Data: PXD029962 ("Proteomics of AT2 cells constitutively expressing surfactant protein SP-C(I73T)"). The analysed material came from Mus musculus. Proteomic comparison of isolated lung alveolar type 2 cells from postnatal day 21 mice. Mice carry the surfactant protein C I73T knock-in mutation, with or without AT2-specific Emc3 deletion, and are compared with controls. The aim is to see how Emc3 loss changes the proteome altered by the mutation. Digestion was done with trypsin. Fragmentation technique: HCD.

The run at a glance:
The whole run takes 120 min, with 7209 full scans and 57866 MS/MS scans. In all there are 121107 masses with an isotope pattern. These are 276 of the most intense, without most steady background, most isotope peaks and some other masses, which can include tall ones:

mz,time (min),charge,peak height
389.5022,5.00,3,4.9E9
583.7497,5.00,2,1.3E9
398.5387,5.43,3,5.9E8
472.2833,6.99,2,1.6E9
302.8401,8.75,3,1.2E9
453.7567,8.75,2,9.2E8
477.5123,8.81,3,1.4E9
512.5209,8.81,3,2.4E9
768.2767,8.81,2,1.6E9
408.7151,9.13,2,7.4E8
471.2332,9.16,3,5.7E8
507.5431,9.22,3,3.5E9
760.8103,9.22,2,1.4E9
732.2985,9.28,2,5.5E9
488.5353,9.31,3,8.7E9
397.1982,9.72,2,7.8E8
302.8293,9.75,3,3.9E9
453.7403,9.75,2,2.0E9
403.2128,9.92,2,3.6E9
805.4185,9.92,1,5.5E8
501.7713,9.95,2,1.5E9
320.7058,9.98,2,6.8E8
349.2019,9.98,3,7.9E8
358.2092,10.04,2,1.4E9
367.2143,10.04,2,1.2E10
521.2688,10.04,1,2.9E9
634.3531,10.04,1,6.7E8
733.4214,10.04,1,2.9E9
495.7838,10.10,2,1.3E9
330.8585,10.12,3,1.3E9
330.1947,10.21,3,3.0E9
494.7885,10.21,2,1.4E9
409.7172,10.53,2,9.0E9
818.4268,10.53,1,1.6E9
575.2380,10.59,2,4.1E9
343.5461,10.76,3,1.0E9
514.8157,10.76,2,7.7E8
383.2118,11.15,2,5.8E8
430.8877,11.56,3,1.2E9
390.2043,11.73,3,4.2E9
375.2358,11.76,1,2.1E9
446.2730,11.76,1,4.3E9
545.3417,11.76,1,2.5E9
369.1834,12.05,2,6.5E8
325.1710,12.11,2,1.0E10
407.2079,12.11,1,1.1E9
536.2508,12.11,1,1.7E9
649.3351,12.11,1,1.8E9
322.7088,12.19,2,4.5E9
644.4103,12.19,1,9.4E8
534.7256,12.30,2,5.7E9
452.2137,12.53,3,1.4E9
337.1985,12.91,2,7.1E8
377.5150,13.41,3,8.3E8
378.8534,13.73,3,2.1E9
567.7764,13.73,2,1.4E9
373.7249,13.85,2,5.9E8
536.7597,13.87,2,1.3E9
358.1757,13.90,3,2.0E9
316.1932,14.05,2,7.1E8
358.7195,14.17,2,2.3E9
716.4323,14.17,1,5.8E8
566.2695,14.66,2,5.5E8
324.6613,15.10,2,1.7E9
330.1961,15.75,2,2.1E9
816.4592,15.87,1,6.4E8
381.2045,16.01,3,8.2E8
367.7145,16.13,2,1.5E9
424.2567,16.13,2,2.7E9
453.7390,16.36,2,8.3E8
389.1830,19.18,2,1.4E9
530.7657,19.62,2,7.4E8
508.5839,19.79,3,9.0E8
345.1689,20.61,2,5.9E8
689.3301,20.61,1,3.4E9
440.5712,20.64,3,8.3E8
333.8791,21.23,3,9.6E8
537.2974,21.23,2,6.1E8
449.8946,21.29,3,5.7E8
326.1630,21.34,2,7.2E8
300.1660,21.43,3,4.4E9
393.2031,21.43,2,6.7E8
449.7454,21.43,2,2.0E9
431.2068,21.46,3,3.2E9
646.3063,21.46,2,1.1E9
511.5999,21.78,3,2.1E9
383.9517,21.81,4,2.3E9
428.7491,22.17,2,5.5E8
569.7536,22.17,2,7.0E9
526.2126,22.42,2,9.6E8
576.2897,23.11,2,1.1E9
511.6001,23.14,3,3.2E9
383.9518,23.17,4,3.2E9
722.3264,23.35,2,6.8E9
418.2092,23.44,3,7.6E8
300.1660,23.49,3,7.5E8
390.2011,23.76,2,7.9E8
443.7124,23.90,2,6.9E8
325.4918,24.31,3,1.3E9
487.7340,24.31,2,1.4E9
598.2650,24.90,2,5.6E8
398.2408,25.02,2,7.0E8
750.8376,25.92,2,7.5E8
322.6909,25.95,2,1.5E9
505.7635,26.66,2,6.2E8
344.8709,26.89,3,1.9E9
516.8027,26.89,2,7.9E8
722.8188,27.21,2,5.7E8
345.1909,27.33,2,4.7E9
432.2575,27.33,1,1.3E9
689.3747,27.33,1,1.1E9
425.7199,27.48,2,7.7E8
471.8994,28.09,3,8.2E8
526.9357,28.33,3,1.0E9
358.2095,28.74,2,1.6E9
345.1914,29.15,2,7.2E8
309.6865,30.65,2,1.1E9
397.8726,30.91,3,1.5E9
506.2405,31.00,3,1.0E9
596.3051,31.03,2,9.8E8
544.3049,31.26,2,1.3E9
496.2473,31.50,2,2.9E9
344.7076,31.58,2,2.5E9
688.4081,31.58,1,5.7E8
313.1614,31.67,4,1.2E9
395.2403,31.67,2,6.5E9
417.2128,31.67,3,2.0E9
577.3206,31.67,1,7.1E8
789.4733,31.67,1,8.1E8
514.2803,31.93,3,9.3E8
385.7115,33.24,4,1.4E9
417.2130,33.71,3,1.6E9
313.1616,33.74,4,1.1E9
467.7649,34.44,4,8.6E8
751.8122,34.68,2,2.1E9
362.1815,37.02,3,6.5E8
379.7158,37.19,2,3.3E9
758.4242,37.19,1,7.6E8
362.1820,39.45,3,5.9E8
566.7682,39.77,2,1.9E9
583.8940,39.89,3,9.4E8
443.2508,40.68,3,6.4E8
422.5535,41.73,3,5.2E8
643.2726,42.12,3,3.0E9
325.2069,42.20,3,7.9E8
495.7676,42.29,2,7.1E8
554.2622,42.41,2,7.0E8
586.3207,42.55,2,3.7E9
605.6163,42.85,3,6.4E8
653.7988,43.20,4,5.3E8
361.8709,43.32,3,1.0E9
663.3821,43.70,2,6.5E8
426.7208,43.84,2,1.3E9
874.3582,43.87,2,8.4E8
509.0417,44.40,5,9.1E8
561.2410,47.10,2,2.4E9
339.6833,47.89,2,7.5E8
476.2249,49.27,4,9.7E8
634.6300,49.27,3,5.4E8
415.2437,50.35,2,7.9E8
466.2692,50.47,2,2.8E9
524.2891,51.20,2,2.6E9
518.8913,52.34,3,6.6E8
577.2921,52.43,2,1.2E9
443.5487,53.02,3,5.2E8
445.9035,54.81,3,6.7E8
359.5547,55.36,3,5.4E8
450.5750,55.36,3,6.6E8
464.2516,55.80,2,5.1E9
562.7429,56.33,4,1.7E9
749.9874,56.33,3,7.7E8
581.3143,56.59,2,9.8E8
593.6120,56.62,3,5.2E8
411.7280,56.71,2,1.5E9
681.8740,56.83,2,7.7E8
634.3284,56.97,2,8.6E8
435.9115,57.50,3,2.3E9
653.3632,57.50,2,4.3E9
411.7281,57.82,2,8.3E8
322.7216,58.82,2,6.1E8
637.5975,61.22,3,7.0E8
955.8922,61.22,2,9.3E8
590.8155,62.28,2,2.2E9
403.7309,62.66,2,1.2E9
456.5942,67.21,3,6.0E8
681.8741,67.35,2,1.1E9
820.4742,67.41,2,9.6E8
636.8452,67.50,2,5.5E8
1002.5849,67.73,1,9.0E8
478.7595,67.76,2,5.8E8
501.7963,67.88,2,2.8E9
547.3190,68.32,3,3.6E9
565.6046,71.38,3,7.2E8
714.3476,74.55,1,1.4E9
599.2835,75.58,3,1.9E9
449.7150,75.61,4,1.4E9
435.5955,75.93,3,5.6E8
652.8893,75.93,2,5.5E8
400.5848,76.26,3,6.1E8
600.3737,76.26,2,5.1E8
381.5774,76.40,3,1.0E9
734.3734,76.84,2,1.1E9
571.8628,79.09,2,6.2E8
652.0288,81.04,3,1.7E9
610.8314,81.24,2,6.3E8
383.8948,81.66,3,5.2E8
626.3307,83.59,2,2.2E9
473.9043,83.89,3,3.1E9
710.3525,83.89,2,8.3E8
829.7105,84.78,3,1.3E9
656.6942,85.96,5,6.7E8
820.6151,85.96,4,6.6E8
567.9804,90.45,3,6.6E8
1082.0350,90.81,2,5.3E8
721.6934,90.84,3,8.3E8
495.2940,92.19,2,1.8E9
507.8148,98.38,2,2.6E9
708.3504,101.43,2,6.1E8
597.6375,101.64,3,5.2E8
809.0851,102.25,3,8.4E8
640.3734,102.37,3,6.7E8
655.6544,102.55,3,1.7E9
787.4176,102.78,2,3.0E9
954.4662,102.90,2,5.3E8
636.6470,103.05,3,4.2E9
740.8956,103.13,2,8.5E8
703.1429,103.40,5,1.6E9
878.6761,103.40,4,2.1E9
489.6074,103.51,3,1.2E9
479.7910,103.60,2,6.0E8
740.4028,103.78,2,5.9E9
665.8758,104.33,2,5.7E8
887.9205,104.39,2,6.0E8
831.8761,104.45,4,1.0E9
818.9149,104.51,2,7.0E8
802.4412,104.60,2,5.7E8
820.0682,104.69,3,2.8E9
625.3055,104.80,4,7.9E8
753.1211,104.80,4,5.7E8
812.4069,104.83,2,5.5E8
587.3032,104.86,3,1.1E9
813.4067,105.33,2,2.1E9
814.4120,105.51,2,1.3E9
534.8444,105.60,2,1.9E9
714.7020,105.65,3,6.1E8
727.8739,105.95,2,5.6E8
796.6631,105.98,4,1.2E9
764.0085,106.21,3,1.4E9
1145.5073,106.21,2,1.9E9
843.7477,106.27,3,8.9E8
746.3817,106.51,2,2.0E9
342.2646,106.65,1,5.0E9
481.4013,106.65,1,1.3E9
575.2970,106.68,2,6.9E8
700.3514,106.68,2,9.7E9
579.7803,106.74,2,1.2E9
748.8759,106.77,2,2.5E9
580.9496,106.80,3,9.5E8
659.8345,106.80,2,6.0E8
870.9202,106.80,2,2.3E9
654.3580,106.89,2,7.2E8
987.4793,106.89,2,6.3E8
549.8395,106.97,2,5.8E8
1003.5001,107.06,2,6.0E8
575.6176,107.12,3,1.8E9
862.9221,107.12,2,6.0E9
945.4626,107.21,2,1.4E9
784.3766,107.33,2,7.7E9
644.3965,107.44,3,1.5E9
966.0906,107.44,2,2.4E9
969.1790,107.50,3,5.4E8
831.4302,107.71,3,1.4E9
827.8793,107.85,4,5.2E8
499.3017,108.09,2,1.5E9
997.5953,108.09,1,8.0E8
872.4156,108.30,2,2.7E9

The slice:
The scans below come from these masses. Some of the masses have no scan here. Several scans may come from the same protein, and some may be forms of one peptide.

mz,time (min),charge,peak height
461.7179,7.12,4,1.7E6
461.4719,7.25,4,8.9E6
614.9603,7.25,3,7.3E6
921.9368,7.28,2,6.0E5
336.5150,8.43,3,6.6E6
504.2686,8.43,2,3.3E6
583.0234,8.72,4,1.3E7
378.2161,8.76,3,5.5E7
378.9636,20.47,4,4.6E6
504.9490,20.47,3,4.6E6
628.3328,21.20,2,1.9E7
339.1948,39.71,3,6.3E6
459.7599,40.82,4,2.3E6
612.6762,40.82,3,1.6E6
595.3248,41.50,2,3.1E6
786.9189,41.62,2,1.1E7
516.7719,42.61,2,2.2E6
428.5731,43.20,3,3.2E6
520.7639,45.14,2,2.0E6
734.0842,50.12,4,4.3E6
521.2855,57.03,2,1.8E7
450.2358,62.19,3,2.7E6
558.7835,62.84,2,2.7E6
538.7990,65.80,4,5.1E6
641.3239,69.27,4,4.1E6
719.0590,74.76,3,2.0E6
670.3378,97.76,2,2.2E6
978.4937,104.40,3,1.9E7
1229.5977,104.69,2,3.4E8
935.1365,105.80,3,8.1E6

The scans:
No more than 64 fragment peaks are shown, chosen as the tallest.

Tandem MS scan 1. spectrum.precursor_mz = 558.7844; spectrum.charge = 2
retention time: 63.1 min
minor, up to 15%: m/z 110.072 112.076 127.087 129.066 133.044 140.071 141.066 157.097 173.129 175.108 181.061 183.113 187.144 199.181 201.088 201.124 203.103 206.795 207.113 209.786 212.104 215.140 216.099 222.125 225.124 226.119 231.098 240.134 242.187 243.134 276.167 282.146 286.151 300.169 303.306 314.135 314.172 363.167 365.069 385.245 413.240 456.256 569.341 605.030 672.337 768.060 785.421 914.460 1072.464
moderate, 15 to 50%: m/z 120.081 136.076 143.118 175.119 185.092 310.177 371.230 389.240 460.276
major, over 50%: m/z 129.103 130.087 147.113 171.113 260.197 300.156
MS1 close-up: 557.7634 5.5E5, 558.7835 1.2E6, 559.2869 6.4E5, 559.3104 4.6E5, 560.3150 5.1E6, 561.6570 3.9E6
Peptide call: TTELTNFYK - very strong, 99%
From: Ciliary microtubule inner protein 2C (Cimip2c, Q9DAS2)
Ion assignments: 147.113 y1, 310.177 y2, 286.151 y4++, 672.337 y5, 785.421 y6, 914.460 y7, 203.103 b2, 129.103 y1-H2O, 130.087 y1-NH3, 185.092 b2-H2O, 314.135 b3-H2O, 175.108 a2, 363.167 internal-TNF, 120.081 F immonium, 136.076 Y immonium

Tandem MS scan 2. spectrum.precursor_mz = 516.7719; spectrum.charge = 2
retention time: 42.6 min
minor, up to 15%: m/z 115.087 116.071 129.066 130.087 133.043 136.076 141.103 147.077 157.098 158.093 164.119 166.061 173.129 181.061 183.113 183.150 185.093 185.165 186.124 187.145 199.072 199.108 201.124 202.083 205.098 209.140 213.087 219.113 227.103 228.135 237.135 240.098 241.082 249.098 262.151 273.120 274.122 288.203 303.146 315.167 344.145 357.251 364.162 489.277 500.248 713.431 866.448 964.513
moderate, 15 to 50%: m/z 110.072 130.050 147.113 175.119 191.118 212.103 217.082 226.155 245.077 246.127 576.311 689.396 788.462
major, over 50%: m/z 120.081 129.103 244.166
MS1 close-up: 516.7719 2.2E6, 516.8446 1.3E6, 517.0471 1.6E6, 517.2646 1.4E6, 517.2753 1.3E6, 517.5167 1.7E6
Peptide call: DEVISNLSR - very strong, 99%
From: Centrosomal protein POC5 (Poc5, Q9DBS8)
Ion assignments: 175.119 y1, 262.151 y2, 489.277 y4, 576.311 y5, 689.396 y6, 788.462 y7, 245.077 b2, 344.145 b3, 158.093 y1-NH3, 217.082 a2, 315.167 internal-ISN

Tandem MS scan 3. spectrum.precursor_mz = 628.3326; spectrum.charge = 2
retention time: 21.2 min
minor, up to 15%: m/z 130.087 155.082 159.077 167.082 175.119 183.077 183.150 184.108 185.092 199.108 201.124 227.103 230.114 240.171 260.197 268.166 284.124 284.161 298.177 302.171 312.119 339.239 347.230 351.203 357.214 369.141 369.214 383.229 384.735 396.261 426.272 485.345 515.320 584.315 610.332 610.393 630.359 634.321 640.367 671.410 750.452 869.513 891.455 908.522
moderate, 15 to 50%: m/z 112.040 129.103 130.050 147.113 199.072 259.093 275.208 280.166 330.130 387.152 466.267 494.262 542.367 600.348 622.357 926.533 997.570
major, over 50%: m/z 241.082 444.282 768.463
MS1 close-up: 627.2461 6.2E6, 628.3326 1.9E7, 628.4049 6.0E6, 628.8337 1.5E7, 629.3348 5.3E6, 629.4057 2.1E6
Peptide call: [Acetyl]-SEAGTPEGPIKK - very strong, 99%
From: Musculoskeletal embryonic nuclear protein 1 (Mustn1, Q99JI1)
Ion assignments: 147.113 y1, 275.208 y2, 485.345 y4, 542.367 y5, 671.410 y6, 768.463 y7, 384.735 y7++, 869.513 y8, 926.533 y9, 997.570 y10, 130.050 b1, 259.093 b2, 330.130 b3, 387.152 b4, 129.103 y1-H2O, 130.087 y1-NH3, 750.452 y7-H2O, 908.522 y9-H2O, 241.082 b2-H2O, 312.119 b3-H2O, 369.141 b4-H2O, 155.082 internal-GP, 159.077 internal-GT, 199.108 internal-TP, 227.103 internal-PE, 230.114 internal-AGT, 268.166 internal-GPI, 284.124 internal-PEG, 339.239 internal-PIK, 396.261 internal-GPIK, 494.262 internal-PEGPI, 622.357 internal-PEGPIK

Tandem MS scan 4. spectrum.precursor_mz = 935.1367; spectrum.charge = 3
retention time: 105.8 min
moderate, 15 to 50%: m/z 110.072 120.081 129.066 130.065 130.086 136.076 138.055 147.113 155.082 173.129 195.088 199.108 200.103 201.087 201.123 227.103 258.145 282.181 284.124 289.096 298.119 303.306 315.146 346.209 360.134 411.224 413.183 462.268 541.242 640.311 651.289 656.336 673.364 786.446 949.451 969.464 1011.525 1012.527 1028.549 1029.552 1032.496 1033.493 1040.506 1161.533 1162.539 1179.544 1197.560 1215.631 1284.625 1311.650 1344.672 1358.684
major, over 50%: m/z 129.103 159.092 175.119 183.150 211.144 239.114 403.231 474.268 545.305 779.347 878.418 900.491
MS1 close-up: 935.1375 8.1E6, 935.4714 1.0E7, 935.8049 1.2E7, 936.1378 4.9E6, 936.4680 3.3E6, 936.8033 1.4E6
Peptide call: THPEWQVATEPIAEWQNIQAAGAQK - very strong, 99%
From: Deoxyguanosine kinase, mitochondrial (Dguok, Q9QX60)
Ion assignments: 147.113 y1, 346.209 y3, 403.231 y4, 474.268 y5, 545.305 y6, 673.364 y7, 786.446 y8, 900.491 y9, 1028.549 y10, 239.114 b2, 651.289 b5, 779.347 b6, 878.418 b7, 949.451 b8, 1179.544 b10, 129.103 y1-H2O, 130.086 y1-NH3, 258.145 y2-NH3, 656.336 y7-NH3, 1011.525 y10-NH3, 1032.496 b9-H2O, 1161.533 b10-H2O, 129.066 internal-AG, 183.150 internal-PI-CO, 199.108 internal-PE-CO, 200.103 internal-QA, 201.087 internal-AE, 211.144 internal-PI, 227.103 internal-PE, 282.181 internal-PIA, 315.146 internal-WQ, 411.224 internal-EPIA, 413.183 internal-PEW, 541.242 internal-PEWQ, 640.311 internal-PEWQV, 110.072 H immonium, 159.092 W immonium, 1012.527 y10-NH3 iso1, 1029.552 y10 iso1, 1033.493 b9-H2O iso1, 1162.539 b10-H2O iso1

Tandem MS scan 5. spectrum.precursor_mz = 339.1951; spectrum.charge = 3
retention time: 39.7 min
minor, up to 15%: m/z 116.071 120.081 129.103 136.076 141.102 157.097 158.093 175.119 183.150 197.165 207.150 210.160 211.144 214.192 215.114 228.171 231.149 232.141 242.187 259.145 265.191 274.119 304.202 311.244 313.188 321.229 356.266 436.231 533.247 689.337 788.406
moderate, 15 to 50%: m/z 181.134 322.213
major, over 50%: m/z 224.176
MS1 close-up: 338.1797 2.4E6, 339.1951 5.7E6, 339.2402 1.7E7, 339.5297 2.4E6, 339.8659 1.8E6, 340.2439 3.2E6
Peptide call: VKVGVN[Ammonia-loss]GFGR - moderate, 75%
From: Glyceraldehyde-3-phosphate dehydrogenase (Gapdh, P16858), if the peptide is right
Ion assignments: 175.119 y1, 232.141 y2, 436.231 y4, 533.247 y5, 689.337 y7, 788.406 y8, 228.171 b2, 158.093 y1-NH3, 215.114 y2-NH3, 210.160 b2-H2O, 211.144 b2-NH3, 120.081 F immonium

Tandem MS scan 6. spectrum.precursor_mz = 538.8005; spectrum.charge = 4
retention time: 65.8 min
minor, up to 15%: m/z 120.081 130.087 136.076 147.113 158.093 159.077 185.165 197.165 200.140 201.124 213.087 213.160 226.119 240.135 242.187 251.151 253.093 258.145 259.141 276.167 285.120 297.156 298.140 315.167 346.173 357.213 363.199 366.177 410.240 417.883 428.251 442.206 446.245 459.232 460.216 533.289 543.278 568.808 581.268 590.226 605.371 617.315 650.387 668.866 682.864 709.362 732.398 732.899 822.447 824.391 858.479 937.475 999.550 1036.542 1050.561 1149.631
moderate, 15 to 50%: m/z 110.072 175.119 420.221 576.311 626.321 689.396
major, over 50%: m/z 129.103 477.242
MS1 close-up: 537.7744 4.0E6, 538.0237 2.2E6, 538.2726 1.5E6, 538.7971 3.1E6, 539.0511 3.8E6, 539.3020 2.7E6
Peptide call: DAKLDKSQIHDIVLVGGSTR - very strong, 99%
From: Heat shock cognate 71 kDa protein (Hspa8, P63017)
Ion assignments: 175.119 y1, 276.167 y2, 363.199 y3, 420.221 y4, 477.242 y5, 576.311 y6, 689.396 y7, 315.167 b3, 428.251 b4, 543.278 b5, 999.550 b9, 568.808 b10++, 626.321 b11++, 417.883 b11+++, 682.864 b12++, 732.398 b13++, 158.093 y1-NH3, 259.141 y2-NH3, 346.173 y3-NH3, 459.232 y5-H2O, 460.216 y5-NH3, 732.899 y14-NH3++, 297.156 b3-H2O, 298.140 b3-NH3, 410.240 b4-H2O, 617.315 b11-H2O++, 858.479 b16-NH3++, 159.077 a2, 185.165 internal-IV-CO, 200.140 internal-AK, 213.160 internal-IV, 242.187 internal-KL, 251.151 internal-IH, 253.093 internal-HD, 357.213 internal-KLD, 366.177 internal-IHD, 110.072 H immonium

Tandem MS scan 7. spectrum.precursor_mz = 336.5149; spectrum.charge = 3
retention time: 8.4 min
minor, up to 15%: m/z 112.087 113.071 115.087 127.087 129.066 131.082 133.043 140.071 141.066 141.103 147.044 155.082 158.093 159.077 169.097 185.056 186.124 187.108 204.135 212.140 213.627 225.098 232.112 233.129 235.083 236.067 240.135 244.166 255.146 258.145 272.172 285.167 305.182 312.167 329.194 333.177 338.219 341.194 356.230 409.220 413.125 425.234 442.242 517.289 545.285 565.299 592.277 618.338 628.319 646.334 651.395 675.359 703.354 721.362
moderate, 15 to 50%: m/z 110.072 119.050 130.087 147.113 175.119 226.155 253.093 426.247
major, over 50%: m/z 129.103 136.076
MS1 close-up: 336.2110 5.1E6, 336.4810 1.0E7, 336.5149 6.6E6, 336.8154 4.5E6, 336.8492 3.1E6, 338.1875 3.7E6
Peptide call: GTGARPYTGK - very strong, 99%
From: Alanine--tRNA ligase, cytoplasmic (Aars1, Q8BGQ7)
Ion assignments: 147.113 y1, 204.135 y2, 305.182 y3, 565.299 y5, 425.234 y8++, 159.077 b2, 703.354 b7, 129.103 y1-H2O, 130.087 y1-NH3, 186.124 y2-H2O, 187.108 y2-NH3, 141.066 b2-H2O, 131.082 a2, 675.359 a7, 285.167 internal-GAR, 112.087 R-NH3 immonium, 136.076 Y immonium

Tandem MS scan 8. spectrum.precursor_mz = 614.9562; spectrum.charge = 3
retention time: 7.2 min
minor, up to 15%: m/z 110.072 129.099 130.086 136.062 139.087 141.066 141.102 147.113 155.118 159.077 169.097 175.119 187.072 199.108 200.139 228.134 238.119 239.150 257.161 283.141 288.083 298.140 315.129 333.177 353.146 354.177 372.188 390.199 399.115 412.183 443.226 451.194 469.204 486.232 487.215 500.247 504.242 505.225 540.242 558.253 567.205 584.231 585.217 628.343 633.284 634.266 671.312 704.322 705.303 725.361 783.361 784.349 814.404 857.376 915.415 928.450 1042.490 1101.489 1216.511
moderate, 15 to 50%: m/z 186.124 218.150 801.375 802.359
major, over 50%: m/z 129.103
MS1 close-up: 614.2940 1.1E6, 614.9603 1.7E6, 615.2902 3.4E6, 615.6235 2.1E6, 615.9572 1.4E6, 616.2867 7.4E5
Peptide call: GKADAGKDANNPAENGDAK - strong, 90%
From: Non-histone chromosomal protein HMG-17 (Hmgn2, P09602)
Ion assignments: 147.113 y1, 218.150 y2, 333.177 y3, 390.199 y4, 504.242 y5, 633.284 y6, 704.322 y7, 801.375 y8, 915.415 y9, 186.124 b2, 257.161 b3, 372.188 b4, 443.226 b5, 500.247 b6, 628.343 b7, 814.404 b9, 928.450 b10, 1042.490 b11, 129.103 y1-H2O, 130.086 y1-NH3, 200.139 y2-H2O, 486.232 y5-H2O, 487.215 y5-NH3, 783.361 y8-H2O, 784.349 y8-NH3, 169.097 b2-NH3, 239.150 b3-H2O, 354.177 b4-H2O, 725.361 b8-H2O, 159.077 internal-AD-CO, 187.072 internal-AD, 283.141 internal-NPA, 298.140 internal-PAE, 315.129 internal-AEN, 412.183 internal-NPAE, 469.204 internal-PAENG, 584.231 internal-PAENGD

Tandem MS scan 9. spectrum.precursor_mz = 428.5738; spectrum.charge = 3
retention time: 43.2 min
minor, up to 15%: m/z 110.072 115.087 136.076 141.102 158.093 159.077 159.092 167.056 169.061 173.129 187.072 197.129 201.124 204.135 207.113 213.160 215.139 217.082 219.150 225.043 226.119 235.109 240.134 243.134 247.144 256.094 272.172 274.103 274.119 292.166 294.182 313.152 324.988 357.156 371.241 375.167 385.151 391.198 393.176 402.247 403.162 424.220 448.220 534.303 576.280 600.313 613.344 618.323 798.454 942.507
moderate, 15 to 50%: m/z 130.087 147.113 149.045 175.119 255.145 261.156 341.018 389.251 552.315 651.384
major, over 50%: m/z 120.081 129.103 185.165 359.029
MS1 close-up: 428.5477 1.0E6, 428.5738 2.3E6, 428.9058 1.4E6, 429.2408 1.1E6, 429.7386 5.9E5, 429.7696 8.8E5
Peptide call: VIEGSFVYKGGK - very strong, 99%
From: Rab GDP dissociation inhibitor beta (Gdi2, Q61598)
Ion assignments: 147.113 y1, 204.135 y2, 261.156 y3, 389.251 y4, 552.315 y5, 651.384 y6, 798.454 y7, 942.507 y9, 213.160 b2, 129.103 y1-H2O, 130.087 y1-NH3, 371.241 y4-H2O, 185.165 a2, 256.094 internal-EGS-H2O, 274.103 internal-EGS, 391.198 internal-GSFV, 120.081 F immonium, 136.076 Y immonium

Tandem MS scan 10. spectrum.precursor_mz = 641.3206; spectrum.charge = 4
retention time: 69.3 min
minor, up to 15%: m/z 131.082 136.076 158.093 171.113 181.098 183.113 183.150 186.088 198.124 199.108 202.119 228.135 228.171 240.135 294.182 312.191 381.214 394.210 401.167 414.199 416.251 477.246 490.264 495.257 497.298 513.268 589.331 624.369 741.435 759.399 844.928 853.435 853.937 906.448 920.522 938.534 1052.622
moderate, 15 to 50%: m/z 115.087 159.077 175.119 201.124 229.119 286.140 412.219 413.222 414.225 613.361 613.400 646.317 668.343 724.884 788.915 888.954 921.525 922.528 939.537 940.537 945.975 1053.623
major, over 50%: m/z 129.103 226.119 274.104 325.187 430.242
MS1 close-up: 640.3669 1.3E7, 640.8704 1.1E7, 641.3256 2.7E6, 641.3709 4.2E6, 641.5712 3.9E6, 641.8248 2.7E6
Peptide call: TGDLGDINAEQLPGREHLSEPGTR - very strong, 99%
From: Phospholipase A-2-activating protein (Plaa, P27612)
Ion assignments: 175.119 y1, 430.242 y4, 646.317 y6, 759.399 y7, 668.343 y12++, 724.884 y13++, 788.915 y14++, 853.435 y15++, 888.954 y16++, 945.975 y17++, 159.077 b2, 274.104 b3, 158.093 y1-NH3, 844.928 y15-NH3++, 131.082 a2, 286.140 internal-GDL, 401.167 internal-DLGD, 414.199 internal-DINA, 853.937 y15++ iso1

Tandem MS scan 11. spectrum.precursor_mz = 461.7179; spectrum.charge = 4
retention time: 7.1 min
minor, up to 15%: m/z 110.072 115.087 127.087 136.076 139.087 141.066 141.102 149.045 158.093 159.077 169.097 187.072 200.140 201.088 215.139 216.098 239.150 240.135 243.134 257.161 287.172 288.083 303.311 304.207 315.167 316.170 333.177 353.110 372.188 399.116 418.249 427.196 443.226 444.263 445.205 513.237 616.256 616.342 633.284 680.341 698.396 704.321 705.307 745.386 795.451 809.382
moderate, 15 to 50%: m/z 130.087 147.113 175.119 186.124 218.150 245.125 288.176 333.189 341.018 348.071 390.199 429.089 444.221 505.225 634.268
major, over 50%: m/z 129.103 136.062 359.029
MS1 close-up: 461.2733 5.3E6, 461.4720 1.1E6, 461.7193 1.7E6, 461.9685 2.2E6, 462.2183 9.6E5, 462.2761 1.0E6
Relative to scan 8, the neutral mass is about 1.00 Da heavier. Recurring here: scan 8's b2, b3, b4, b5, y1, y2, y3 and y4. Moved by the same mass: scan 8's y5 to 505.225, y6 to 634.268, y7 to 705.307.
Peptide call: GKADAGKDANNPAEN[Deamidated]GDAK - very strong, 98%
From: Non-histone chromosomal protein HMG-17 (Hmgn2, P09602)
Ion assignments: 147.113 y1, 218.150 y2, 333.177 y3, 390.199 y4, 505.225 y5, 634.268 y6, 705.307 y7, 186.124 b2, 257.161 b3, 372.188 b4, 443.226 b5, 129.103 y1-H2O, 130.087 y1-NH3, 200.140 y2-H2O, 315.167 y3-H2O, 616.256 y6-H2O, 169.097 b2-NH3, 239.150 b3-H2O, 240.135 b3-NH3, 513.237 b11-NH3++, 288.083 internal-N[Deamidated]GD

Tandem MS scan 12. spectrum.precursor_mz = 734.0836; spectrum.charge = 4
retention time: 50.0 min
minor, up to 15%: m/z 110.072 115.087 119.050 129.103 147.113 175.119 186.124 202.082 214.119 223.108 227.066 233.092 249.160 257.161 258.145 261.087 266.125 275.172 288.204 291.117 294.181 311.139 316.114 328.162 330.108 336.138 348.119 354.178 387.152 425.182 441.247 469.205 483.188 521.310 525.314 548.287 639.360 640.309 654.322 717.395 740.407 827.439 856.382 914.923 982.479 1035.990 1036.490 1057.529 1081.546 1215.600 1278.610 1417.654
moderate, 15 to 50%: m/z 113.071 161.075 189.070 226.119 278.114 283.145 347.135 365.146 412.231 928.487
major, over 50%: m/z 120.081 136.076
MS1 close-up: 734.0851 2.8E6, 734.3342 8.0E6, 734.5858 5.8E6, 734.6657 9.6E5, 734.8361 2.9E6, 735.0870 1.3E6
Peptide call: GMFYNSYPQQDGKSDGTETSTNLHQK - very strong, 99%
From: Prolyl endopeptidase (Prep, Q9QUR6)
Ion assignments: 147.113 y1, 275.172 y2, 412.231 y3, 525.314 y4, 639.360 y5, 740.407 y6, 827.439 y7, 928.487 y8, 1057.529 y9, 1215.600 y11, 1417.654 y13, 1035.990 y19++, 189.070 b2, 336.138 b3, 129.103 y1-H2O, 257.161 y2-H2O, 258.145 y2-NH3, 914.923 y17-NH3++, 161.075 a2, 186.124 internal-GK, 202.082 internal-NS, 226.119 internal-PQ, 266.125 internal-HQ, 278.114 internal-YN, 283.145 internal-FY-CO, 311.139 internal-FY, 347.135 internal-YNS-H2O, 354.178 internal-PQQ, 365.146 internal-YNS, 425.182 internal-FYN, 469.205 internal-PQQD, 654.322 internal-PQQDGK, 110.072 H immonium, 120.081 F immonium, 136.076 Y immonium, 1036.490 y19++ iso1

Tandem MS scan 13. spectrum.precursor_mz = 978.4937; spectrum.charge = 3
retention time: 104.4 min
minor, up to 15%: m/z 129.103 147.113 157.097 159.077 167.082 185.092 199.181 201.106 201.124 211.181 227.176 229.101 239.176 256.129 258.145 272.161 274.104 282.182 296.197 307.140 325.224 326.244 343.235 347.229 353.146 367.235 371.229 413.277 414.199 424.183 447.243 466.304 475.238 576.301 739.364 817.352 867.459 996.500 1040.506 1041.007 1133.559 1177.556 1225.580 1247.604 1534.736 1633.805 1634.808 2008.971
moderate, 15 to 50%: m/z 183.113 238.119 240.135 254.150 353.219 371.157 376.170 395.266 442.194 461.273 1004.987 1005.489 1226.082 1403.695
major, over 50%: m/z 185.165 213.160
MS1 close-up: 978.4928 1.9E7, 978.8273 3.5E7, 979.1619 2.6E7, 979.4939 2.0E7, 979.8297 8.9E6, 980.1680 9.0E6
Peptide call: VIISAPSADAPMFVMGVNHEKYDNSLK - very strong, 99%
From: Glyceraldehyde-3-phosphate dehydrogenase (Gapdh, P16858)
Ion assignments: 147.113 y1, 347.229 y3, 461.273 y4, 576.301 y5, 739.364 y6, 867.459 y7, 996.500 y8, 1133.559 y9, 1247.604 y10, 1403.695 y12, 1534.736 y13, 1633.805 y14, 2008.971 y17, 1004.987 y17++, 1040.506 y18++, 1225.580 y22++, 213.160 b2, 326.244 b3, 413.277 b4, 129.103 y1-H2O, 395.266 b4-H2O, 466.304 b5-H2O, 185.165 a2, 157.097 internal-GV, 159.077 internal-SA, 167.082 internal-PS-H2O, 183.113 internal-IS-H2O, 185.092 internal-PS, 199.181 internal-II-CO, 201.106 internal-PM-CO, 201.124 internal-IS, 227.176 internal-II, 229.101 internal-PM, 238.119 internal-SAP-H2O, 240.135 internal-EK-H2O, 254.150 internal-ISA-H2O, 256.129 internal-SAP, 258.145 internal-EK, 272.161 internal-ISA, 274.104 internal-SAD, 371.157 internal-PSAD, 376.170 internal-PMF, 442.194 internal-PSADA, 475.238 internal-PMFV, 1005.489 y17++ iso1, 1041.007 y18++ iso1, 1226.082 y22++ iso1, 1634.808 y14 iso1

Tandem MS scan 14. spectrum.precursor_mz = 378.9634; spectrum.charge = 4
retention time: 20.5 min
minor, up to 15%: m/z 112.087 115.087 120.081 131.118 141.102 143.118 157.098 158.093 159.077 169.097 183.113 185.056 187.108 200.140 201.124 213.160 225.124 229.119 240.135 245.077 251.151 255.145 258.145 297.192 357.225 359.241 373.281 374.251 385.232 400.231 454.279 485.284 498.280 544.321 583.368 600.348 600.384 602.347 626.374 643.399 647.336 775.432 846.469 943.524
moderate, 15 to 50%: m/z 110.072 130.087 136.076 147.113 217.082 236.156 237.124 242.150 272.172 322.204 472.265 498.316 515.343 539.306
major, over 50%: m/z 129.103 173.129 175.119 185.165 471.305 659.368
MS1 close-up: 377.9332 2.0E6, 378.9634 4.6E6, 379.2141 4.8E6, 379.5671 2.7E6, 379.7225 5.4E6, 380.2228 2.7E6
Peptide call: LVIDEPAKEKNEK - very strong, 99%
From: Hepatoma-derived growth factor (Hdgf, P51859)
Ion assignments: 147.113 y1, 647.336 y5, 775.432 y6, 846.469 y7, 943.524 y8, 472.265 y8++, 213.160 b2, 498.280 b9++, 129.103 y1-H2O, 130.087 y1-NH3, 258.145 y2-H2O, 185.165 a2

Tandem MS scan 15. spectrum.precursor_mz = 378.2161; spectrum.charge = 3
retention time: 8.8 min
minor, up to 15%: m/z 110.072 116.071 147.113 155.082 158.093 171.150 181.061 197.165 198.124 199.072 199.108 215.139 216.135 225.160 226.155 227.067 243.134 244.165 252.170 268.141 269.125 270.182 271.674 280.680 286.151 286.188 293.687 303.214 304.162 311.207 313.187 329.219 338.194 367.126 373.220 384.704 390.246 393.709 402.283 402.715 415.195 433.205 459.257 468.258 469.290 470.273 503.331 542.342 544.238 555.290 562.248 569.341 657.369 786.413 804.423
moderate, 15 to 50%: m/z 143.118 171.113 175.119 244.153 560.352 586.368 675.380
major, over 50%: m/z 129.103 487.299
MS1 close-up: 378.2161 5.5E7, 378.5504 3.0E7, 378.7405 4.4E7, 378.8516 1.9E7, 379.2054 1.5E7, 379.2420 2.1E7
Peptide call: SKIEDGTVKR - very strong, 99%
From: 3-alpha-hydroxysteroid dehydrogenase type 1 (Akr1c14, Q91WT7)
Ion assignments: 175.119 y1, 303.214 y2, 402.283 y3, 503.331 y4, 252.170 y4++, 560.352 y5, 280.680 y5++, 675.380 y6, 338.194 y6++, 804.423 y7, 402.715 y7++, 459.257 y8++, 216.135 b2, 329.219 b3, 158.093 y1-NH3, 286.188 y2-NH3, 542.342 y5-H2O, 271.674 y5-H2O++, 657.369 y6-H2O, 786.413 y7-H2O, 393.709 y7-H2O++, 198.124 b2-H2O, 199.108 b2-NH3, 311.207 b3-H2O

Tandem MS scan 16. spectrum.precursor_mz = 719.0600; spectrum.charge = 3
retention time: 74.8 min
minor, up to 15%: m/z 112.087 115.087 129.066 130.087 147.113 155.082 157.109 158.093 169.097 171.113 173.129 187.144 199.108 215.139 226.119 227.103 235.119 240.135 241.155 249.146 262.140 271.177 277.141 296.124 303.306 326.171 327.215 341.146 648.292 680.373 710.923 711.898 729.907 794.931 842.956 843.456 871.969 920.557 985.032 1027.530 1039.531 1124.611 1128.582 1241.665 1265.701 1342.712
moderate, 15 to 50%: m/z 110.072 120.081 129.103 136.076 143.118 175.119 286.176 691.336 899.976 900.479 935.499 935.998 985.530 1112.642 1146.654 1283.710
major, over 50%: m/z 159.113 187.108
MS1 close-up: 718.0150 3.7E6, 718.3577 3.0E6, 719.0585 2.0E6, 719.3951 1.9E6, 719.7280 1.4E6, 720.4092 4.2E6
Peptide call: SVVAGGPEVTLTPERYPVQR - strong, 90%
From: D-2-hydroxyglutarate dehydrogenase, mitochondrial (D2hgdh, Q8CIM3)
Ion assignments: 175.119 y1, 680.373 y11++, 729.907 y12++, 842.956 y14++, 899.976 y16++, 935.499 y17++, 985.032 y18++, 187.108 b2, 286.176 b3, 157.109 y1-H2O, 158.093 y1-NH3, 1027.530 y8-NH3, 1128.582 y9-NH3, 1241.665 y10-NH3, 1342.712 y11-NH3, 169.097 b2-H2O, 159.113 a2, 326.171 internal-PEV, 341.146 internal-GGPE, 112.087 R-NH3 immonium, 136.076 Y immonium, 843.456 y14++ iso1, 900.479 y16++ iso1, 935.998 y17++ iso1, 985.530 y18++ iso1

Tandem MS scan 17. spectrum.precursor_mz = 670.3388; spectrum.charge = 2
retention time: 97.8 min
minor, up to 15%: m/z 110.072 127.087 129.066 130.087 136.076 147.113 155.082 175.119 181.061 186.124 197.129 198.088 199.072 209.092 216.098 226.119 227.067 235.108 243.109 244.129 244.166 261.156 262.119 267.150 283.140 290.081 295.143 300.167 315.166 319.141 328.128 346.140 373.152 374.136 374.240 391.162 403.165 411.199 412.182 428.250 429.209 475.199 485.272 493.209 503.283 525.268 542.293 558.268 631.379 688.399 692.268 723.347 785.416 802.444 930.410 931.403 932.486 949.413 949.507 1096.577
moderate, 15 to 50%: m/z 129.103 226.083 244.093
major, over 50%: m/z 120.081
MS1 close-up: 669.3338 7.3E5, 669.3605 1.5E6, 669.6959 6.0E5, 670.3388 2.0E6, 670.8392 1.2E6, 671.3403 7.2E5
Peptide call: QDFFNGKELNK - very strong, 99%
From: Heat shock cognate 71 kDa protein (Hspa8, P63017) (or a close relative)
Ion assignments: 147.113 y1, 261.156 y2, 374.240 y3, 503.283 y4, 631.379 y5, 688.399 y6, 802.444 y7, 949.507 y8, 1096.577 y9, 244.093 b2, 391.162 b3, 129.103 y1-H2O, 130.087 y1-NH3, 244.129 y2-NH3, 485.272 y4-H2O, 785.416 y7-NH3, 932.486 y8-NH3, 226.083 b2-H2O, 227.067 b2-NH3, 373.152 b3-H2O, 374.136 b3-NH3, 692.268 b6-NH3, 949.413 b8-NH3, 216.098 a2, 186.124 internal-GK, 262.119 internal-FN, 267.150 internal-FF-CO, 295.143 internal-FF, 300.167 internal-NGK, 315.166 internal-GKE, 319.141 internal-FNG, 428.250 internal-GKEL, 429.209 internal-NGKE, 120.081 F immonium

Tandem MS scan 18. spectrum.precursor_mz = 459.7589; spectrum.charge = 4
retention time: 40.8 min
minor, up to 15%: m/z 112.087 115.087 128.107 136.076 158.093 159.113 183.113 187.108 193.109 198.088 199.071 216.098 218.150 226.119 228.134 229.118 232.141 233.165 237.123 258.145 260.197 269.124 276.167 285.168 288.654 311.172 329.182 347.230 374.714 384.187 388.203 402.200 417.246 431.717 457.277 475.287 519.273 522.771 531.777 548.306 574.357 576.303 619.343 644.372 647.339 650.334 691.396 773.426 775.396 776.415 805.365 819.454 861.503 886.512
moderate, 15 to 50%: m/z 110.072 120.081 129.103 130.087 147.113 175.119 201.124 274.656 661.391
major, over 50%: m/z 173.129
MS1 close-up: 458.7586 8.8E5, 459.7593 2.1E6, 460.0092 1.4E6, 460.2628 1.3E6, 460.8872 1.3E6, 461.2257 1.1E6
Peptide call: SLGARPGHAQSLSVQSIK - very strong, 99%
From: Centrosomal protein POC5 (Poc5, Q9DBS8)
Ion assignments: 147.113 y1, 260.197 y2, 347.230 y3, 475.287 y4, 574.357 y5, 661.391 y6, 861.503 y8, 201.124 b2, 258.145 b3, 329.182 b4, 776.415 b8, 531.777 b11++, 129.103 y1-H2O, 130.087 y1-NH3, 457.277 y4-H2O, 183.113 b2-H2O, 311.172 b4-H2O, 522.771 b11-H2O++, 173.129 a2, 159.113 internal-SV-CO, 187.108 internal-SV, 198.088 internal-QS-H2O, 216.098 internal-QS, 228.134 internal-VQ, 285.168 internal-GAR, 402.200 internal-SVQS, 110.072 H immonium, 112.087 R-NH3 immonium

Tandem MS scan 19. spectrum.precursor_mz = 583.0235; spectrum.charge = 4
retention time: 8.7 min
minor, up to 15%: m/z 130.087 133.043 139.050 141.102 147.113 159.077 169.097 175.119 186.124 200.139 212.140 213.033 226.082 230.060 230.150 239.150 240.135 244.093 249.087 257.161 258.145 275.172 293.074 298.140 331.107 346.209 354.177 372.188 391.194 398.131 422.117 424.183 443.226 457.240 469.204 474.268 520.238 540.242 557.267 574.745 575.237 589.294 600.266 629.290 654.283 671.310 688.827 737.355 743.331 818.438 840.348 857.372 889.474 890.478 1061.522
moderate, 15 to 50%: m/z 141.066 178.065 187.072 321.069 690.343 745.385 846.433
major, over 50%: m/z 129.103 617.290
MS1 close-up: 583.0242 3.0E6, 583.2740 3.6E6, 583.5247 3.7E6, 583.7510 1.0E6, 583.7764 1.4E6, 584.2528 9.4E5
Peptide call: ADAGKDANNPAENGDAKTDQAQK - very strong, 99%
From: Non-histone chromosomal protein HMG-17 (Hmgn2, P09602)
Ion assignments: 147.113 y1, 275.172 y2, 346.209 y3, 474.268 y4, 589.294 y5, 690.343 y6, 818.438 y7, 889.474 y8, 1061.522 y10, 187.072 b2, 443.226 b5, 629.290 b7, 743.331 b8, 857.372 b9, 129.103 y1-H2O, 130.087 y1-NH3, 257.161 y2-H2O, 258.145 y2-NH3, 457.240 y4-NH3, 540.242 b6-H2O, 840.348 b9-NH3, 469.204 b10-NH3++, 654.283 b14-H2O++, 159.077 a2, 244.093 internal-DAG, 298.140 internal-PAE, 372.188 internal-DAGK, 890.478 y8 iso1

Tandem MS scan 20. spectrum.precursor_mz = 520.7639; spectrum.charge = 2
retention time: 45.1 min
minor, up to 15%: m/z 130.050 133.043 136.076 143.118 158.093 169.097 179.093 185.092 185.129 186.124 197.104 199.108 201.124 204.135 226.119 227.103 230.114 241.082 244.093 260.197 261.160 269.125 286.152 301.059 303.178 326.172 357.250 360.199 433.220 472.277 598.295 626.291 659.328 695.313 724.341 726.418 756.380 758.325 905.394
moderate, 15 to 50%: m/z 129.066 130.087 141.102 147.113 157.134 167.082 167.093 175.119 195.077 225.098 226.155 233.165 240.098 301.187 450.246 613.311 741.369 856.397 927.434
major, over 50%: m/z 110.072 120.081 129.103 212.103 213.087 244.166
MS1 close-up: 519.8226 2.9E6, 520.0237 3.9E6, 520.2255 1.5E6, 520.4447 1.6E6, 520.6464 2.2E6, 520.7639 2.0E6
Peptide call: LADQYFQR - very strong, 99%
From: Centrosomal protein POC5 (Poc5, Q9DBS8)
Ion assignments: 175.119 y1, 303.178 y2, 450.246 y3, 613.311 y4, 741.369 y5, 856.397 y6, 927.434 y7, 185.129 b2, 158.093 y1-NH3, 286.152 y2-NH3, 433.220 y3-NH3, 724.341 y5-NH3, 157.134 a2, 120.081 F immonium, 136.076 Y immonium

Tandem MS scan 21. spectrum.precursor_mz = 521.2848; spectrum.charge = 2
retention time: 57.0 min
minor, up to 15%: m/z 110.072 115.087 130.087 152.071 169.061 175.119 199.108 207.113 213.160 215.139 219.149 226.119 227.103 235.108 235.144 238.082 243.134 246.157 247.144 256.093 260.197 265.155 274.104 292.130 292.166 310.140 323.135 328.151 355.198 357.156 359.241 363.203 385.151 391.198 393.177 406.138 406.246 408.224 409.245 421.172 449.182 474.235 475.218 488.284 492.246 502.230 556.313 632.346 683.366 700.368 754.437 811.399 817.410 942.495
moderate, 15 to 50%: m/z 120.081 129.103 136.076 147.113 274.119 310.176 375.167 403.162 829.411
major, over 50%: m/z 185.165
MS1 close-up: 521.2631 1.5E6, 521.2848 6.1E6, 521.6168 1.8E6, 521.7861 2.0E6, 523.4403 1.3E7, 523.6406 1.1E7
Relative to scan 9, this peptide measures about 242.14 Da lighter. Shared peaks include scan 9's b2 and y1. Moved by the same mass: scan 9's y5 to 310.176 (y2 here), y6 to 409.245 (y3 here), y7 to 556.313 (y4 here), y9 to 700.368 (y6 here).
Peptide call: VIEGSFVYK - very strong, 99%
From: Rab GDP dissociation inhibitor beta (Gdi2, Q61598)
Ion assignments: 147.113 y1, 310.176 y2, 409.245 y3, 556.313 y4, 700.368 y6, 829.411 y7, 942.495 y8, 213.160 b2, 129.103 y1-H2O, 130.087 y1-NH3, 292.166 y2-H2O, 811.399 y7-H2O, 185.165 a2, 207.113 internal-SF-CO, 215.139 internal-IE-CO, 219.149 internal-FV-CO, 235.108 internal-SF, 243.134 internal-IE, 247.144 internal-FV, 256.093 internal-EGS-H2O, 274.104 internal-EGS, 274.119 internal-GSF-H2O, 292.130 internal-GSF, 391.198 internal-GSFV, 421.172 internal-EGSF, 120.081 F immonium, 136.076 Y immonium

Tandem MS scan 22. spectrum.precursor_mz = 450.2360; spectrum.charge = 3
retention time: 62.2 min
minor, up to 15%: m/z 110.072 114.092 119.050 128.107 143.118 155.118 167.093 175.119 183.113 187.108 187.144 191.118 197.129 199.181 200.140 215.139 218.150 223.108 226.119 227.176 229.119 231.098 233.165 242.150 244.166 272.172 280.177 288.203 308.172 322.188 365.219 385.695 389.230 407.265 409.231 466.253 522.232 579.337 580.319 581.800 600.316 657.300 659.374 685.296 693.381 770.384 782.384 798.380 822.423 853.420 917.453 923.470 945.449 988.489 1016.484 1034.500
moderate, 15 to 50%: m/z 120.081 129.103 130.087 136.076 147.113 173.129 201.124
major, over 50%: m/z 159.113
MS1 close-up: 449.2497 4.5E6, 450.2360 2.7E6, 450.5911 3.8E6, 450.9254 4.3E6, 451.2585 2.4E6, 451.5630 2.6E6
Peptide call: SVYSDRYIFAK - weak, 60%
From: Deoxyguanosine kinase, mitochondrial (Dguok, Q9QX60), if the peptide is right
Ion assignments: 147.113 y1, 218.150 y2, 365.219 y3, 183.113 y3++, 581.800 y9++, 187.108 b2, 129.103 y1-H2O, 130.087 y1-NH3, 200.140 y2-H2O, 201.124 y2-NH3, 159.113 a2, 522.232 internal-YSDR, 120.081 F immonium, 136.076 Y immonium
Likely interfering peptide: VTLITENLGHPR (3+, m/z 450.59): 175.119 y1, 272.172 y2, 409.231 y3, 466.253 y4, 579.337 y5, 693.381 y6, 822.423 y7, 923.470 y8

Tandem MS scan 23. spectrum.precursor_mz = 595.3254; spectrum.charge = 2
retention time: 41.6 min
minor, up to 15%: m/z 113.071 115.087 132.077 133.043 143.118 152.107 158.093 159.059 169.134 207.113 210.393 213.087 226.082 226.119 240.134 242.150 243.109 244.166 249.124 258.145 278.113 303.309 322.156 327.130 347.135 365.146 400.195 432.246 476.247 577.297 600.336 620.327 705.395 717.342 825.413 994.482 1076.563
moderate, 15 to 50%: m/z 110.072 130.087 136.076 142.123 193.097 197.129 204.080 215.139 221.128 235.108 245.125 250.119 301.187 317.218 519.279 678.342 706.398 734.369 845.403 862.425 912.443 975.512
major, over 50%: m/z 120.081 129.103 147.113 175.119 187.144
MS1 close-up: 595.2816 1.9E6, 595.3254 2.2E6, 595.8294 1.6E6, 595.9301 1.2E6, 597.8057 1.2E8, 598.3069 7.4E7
Peptide call: ITLQNTSDGIK - very strong, 99%
From: Tyrosine-protein phosphatase non-receptor type 13 (Ptpn13, Q64512)
Ion assignments: 147.113 y1, 317.218 y3, 432.246 y4, 519.279 y5, 620.327 y6, 734.369 y7, 862.425 y8, 975.512 y9, 1076.563 y10, 215.139 b2, 129.103 y1-H2O, 130.087 y1-NH3, 717.342 y7-NH3, 845.403 y8-NH3, 197.129 b2-H2O, 912.443 b9-H2O, 187.144 a2

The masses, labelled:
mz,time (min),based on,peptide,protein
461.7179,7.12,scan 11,GKADAGKDANNPAEN[Deamidated]GDAK,Hmgn2
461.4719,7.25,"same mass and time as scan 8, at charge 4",GKADAGKDANNPAENGDAK,Hmgn2
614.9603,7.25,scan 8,GKADAGKDANNPAENGDAK,Hmgn2
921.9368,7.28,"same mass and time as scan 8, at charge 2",GKADAGKDANNPAENGDAK,Hmgn2
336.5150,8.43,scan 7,GTGARPYTGK,Aars1
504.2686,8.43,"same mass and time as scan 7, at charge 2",GTGARPYTGK,Aars1
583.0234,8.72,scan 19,ADAGKDANNPAENGDAKTDQAQK,Hmgn2
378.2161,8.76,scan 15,SKIEDGTVKR,Akr1c14
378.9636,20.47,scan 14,LVIDEPAKEKNEK,Hdgf
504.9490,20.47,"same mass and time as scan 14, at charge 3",LVIDEPAKEKNEK,Hdgf
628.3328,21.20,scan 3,[Acetyl]-SEAGTPEGPIKK,Mustn1
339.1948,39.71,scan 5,VKVGVN[Ammonia-loss]GFGR (uncertain),"Gapdh, if the peptide is right"
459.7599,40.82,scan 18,SLGARPGHAQSLSVQSIK,Poc5
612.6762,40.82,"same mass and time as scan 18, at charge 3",SLGARPGHAQSLSVQSIK,Poc5
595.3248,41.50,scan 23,ITLQNTSDGIK,Ptpn13
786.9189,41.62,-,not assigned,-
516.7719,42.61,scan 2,DEVISNLSR,Poc5
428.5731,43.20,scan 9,VIEGSFVYKGGK,Gdi2
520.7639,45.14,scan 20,LADQYFQR,Poc5
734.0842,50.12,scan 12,GMFYNSYPQQDGKSDGTETSTNLHQK,Prep
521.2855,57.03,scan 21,VIEGSFVYK,Gdi2
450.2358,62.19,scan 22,SVYSDRYIFAK (uncertain),"Dguok, if the peptide is right"
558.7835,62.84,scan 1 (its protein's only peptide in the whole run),TTELTNFYK,Cimip2c (rests on one peptide)
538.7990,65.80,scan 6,DAKLDKSQIHDIVLVGGSTR,Hspa8
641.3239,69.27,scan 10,TGDLGDINAEQLPGREHLSEPGTR,Plaa
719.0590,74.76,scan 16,SVVAGGPEVTLTPERYPVQR,D2hgdh
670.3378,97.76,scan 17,QDFFNGKELNK,Hspa8 (or a close relative)
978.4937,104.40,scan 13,VIISAPSADAPMFVMGVNHEKYDNSLK,Gapdh
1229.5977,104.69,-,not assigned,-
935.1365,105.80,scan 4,THPEWQVATEPIAEWQNIQAAGAQK,Dguok

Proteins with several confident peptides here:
- Scans 2, 18 and 20: 3 peptides of Centrosomal protein POC5 (Poc5, Q9DBS8). These scans cover residues 213-221, 255-262 and 538-555 of its 558 residues.
- Scans 6 and 17: 2 peptides of Heat shock cognate 71 kDa protein (Hspa8, P63017). These scans cover residues 323-342 and 351-361 of its 646 residues. 1 of the peptides could also come from a close relative.
- Scans 8, 11 and 19: 2 peptides of Non-histone chromosomal protein HMG-17 (Hmgn2, P09602). These scans cover residues 58-82 of its 90 residues.
- Scans 9 and 21: 2 peptides of Rab GDP dissociation inhibitor beta (Gdi2, Q61598). These scans cover residues 104-115 of its 445 residues.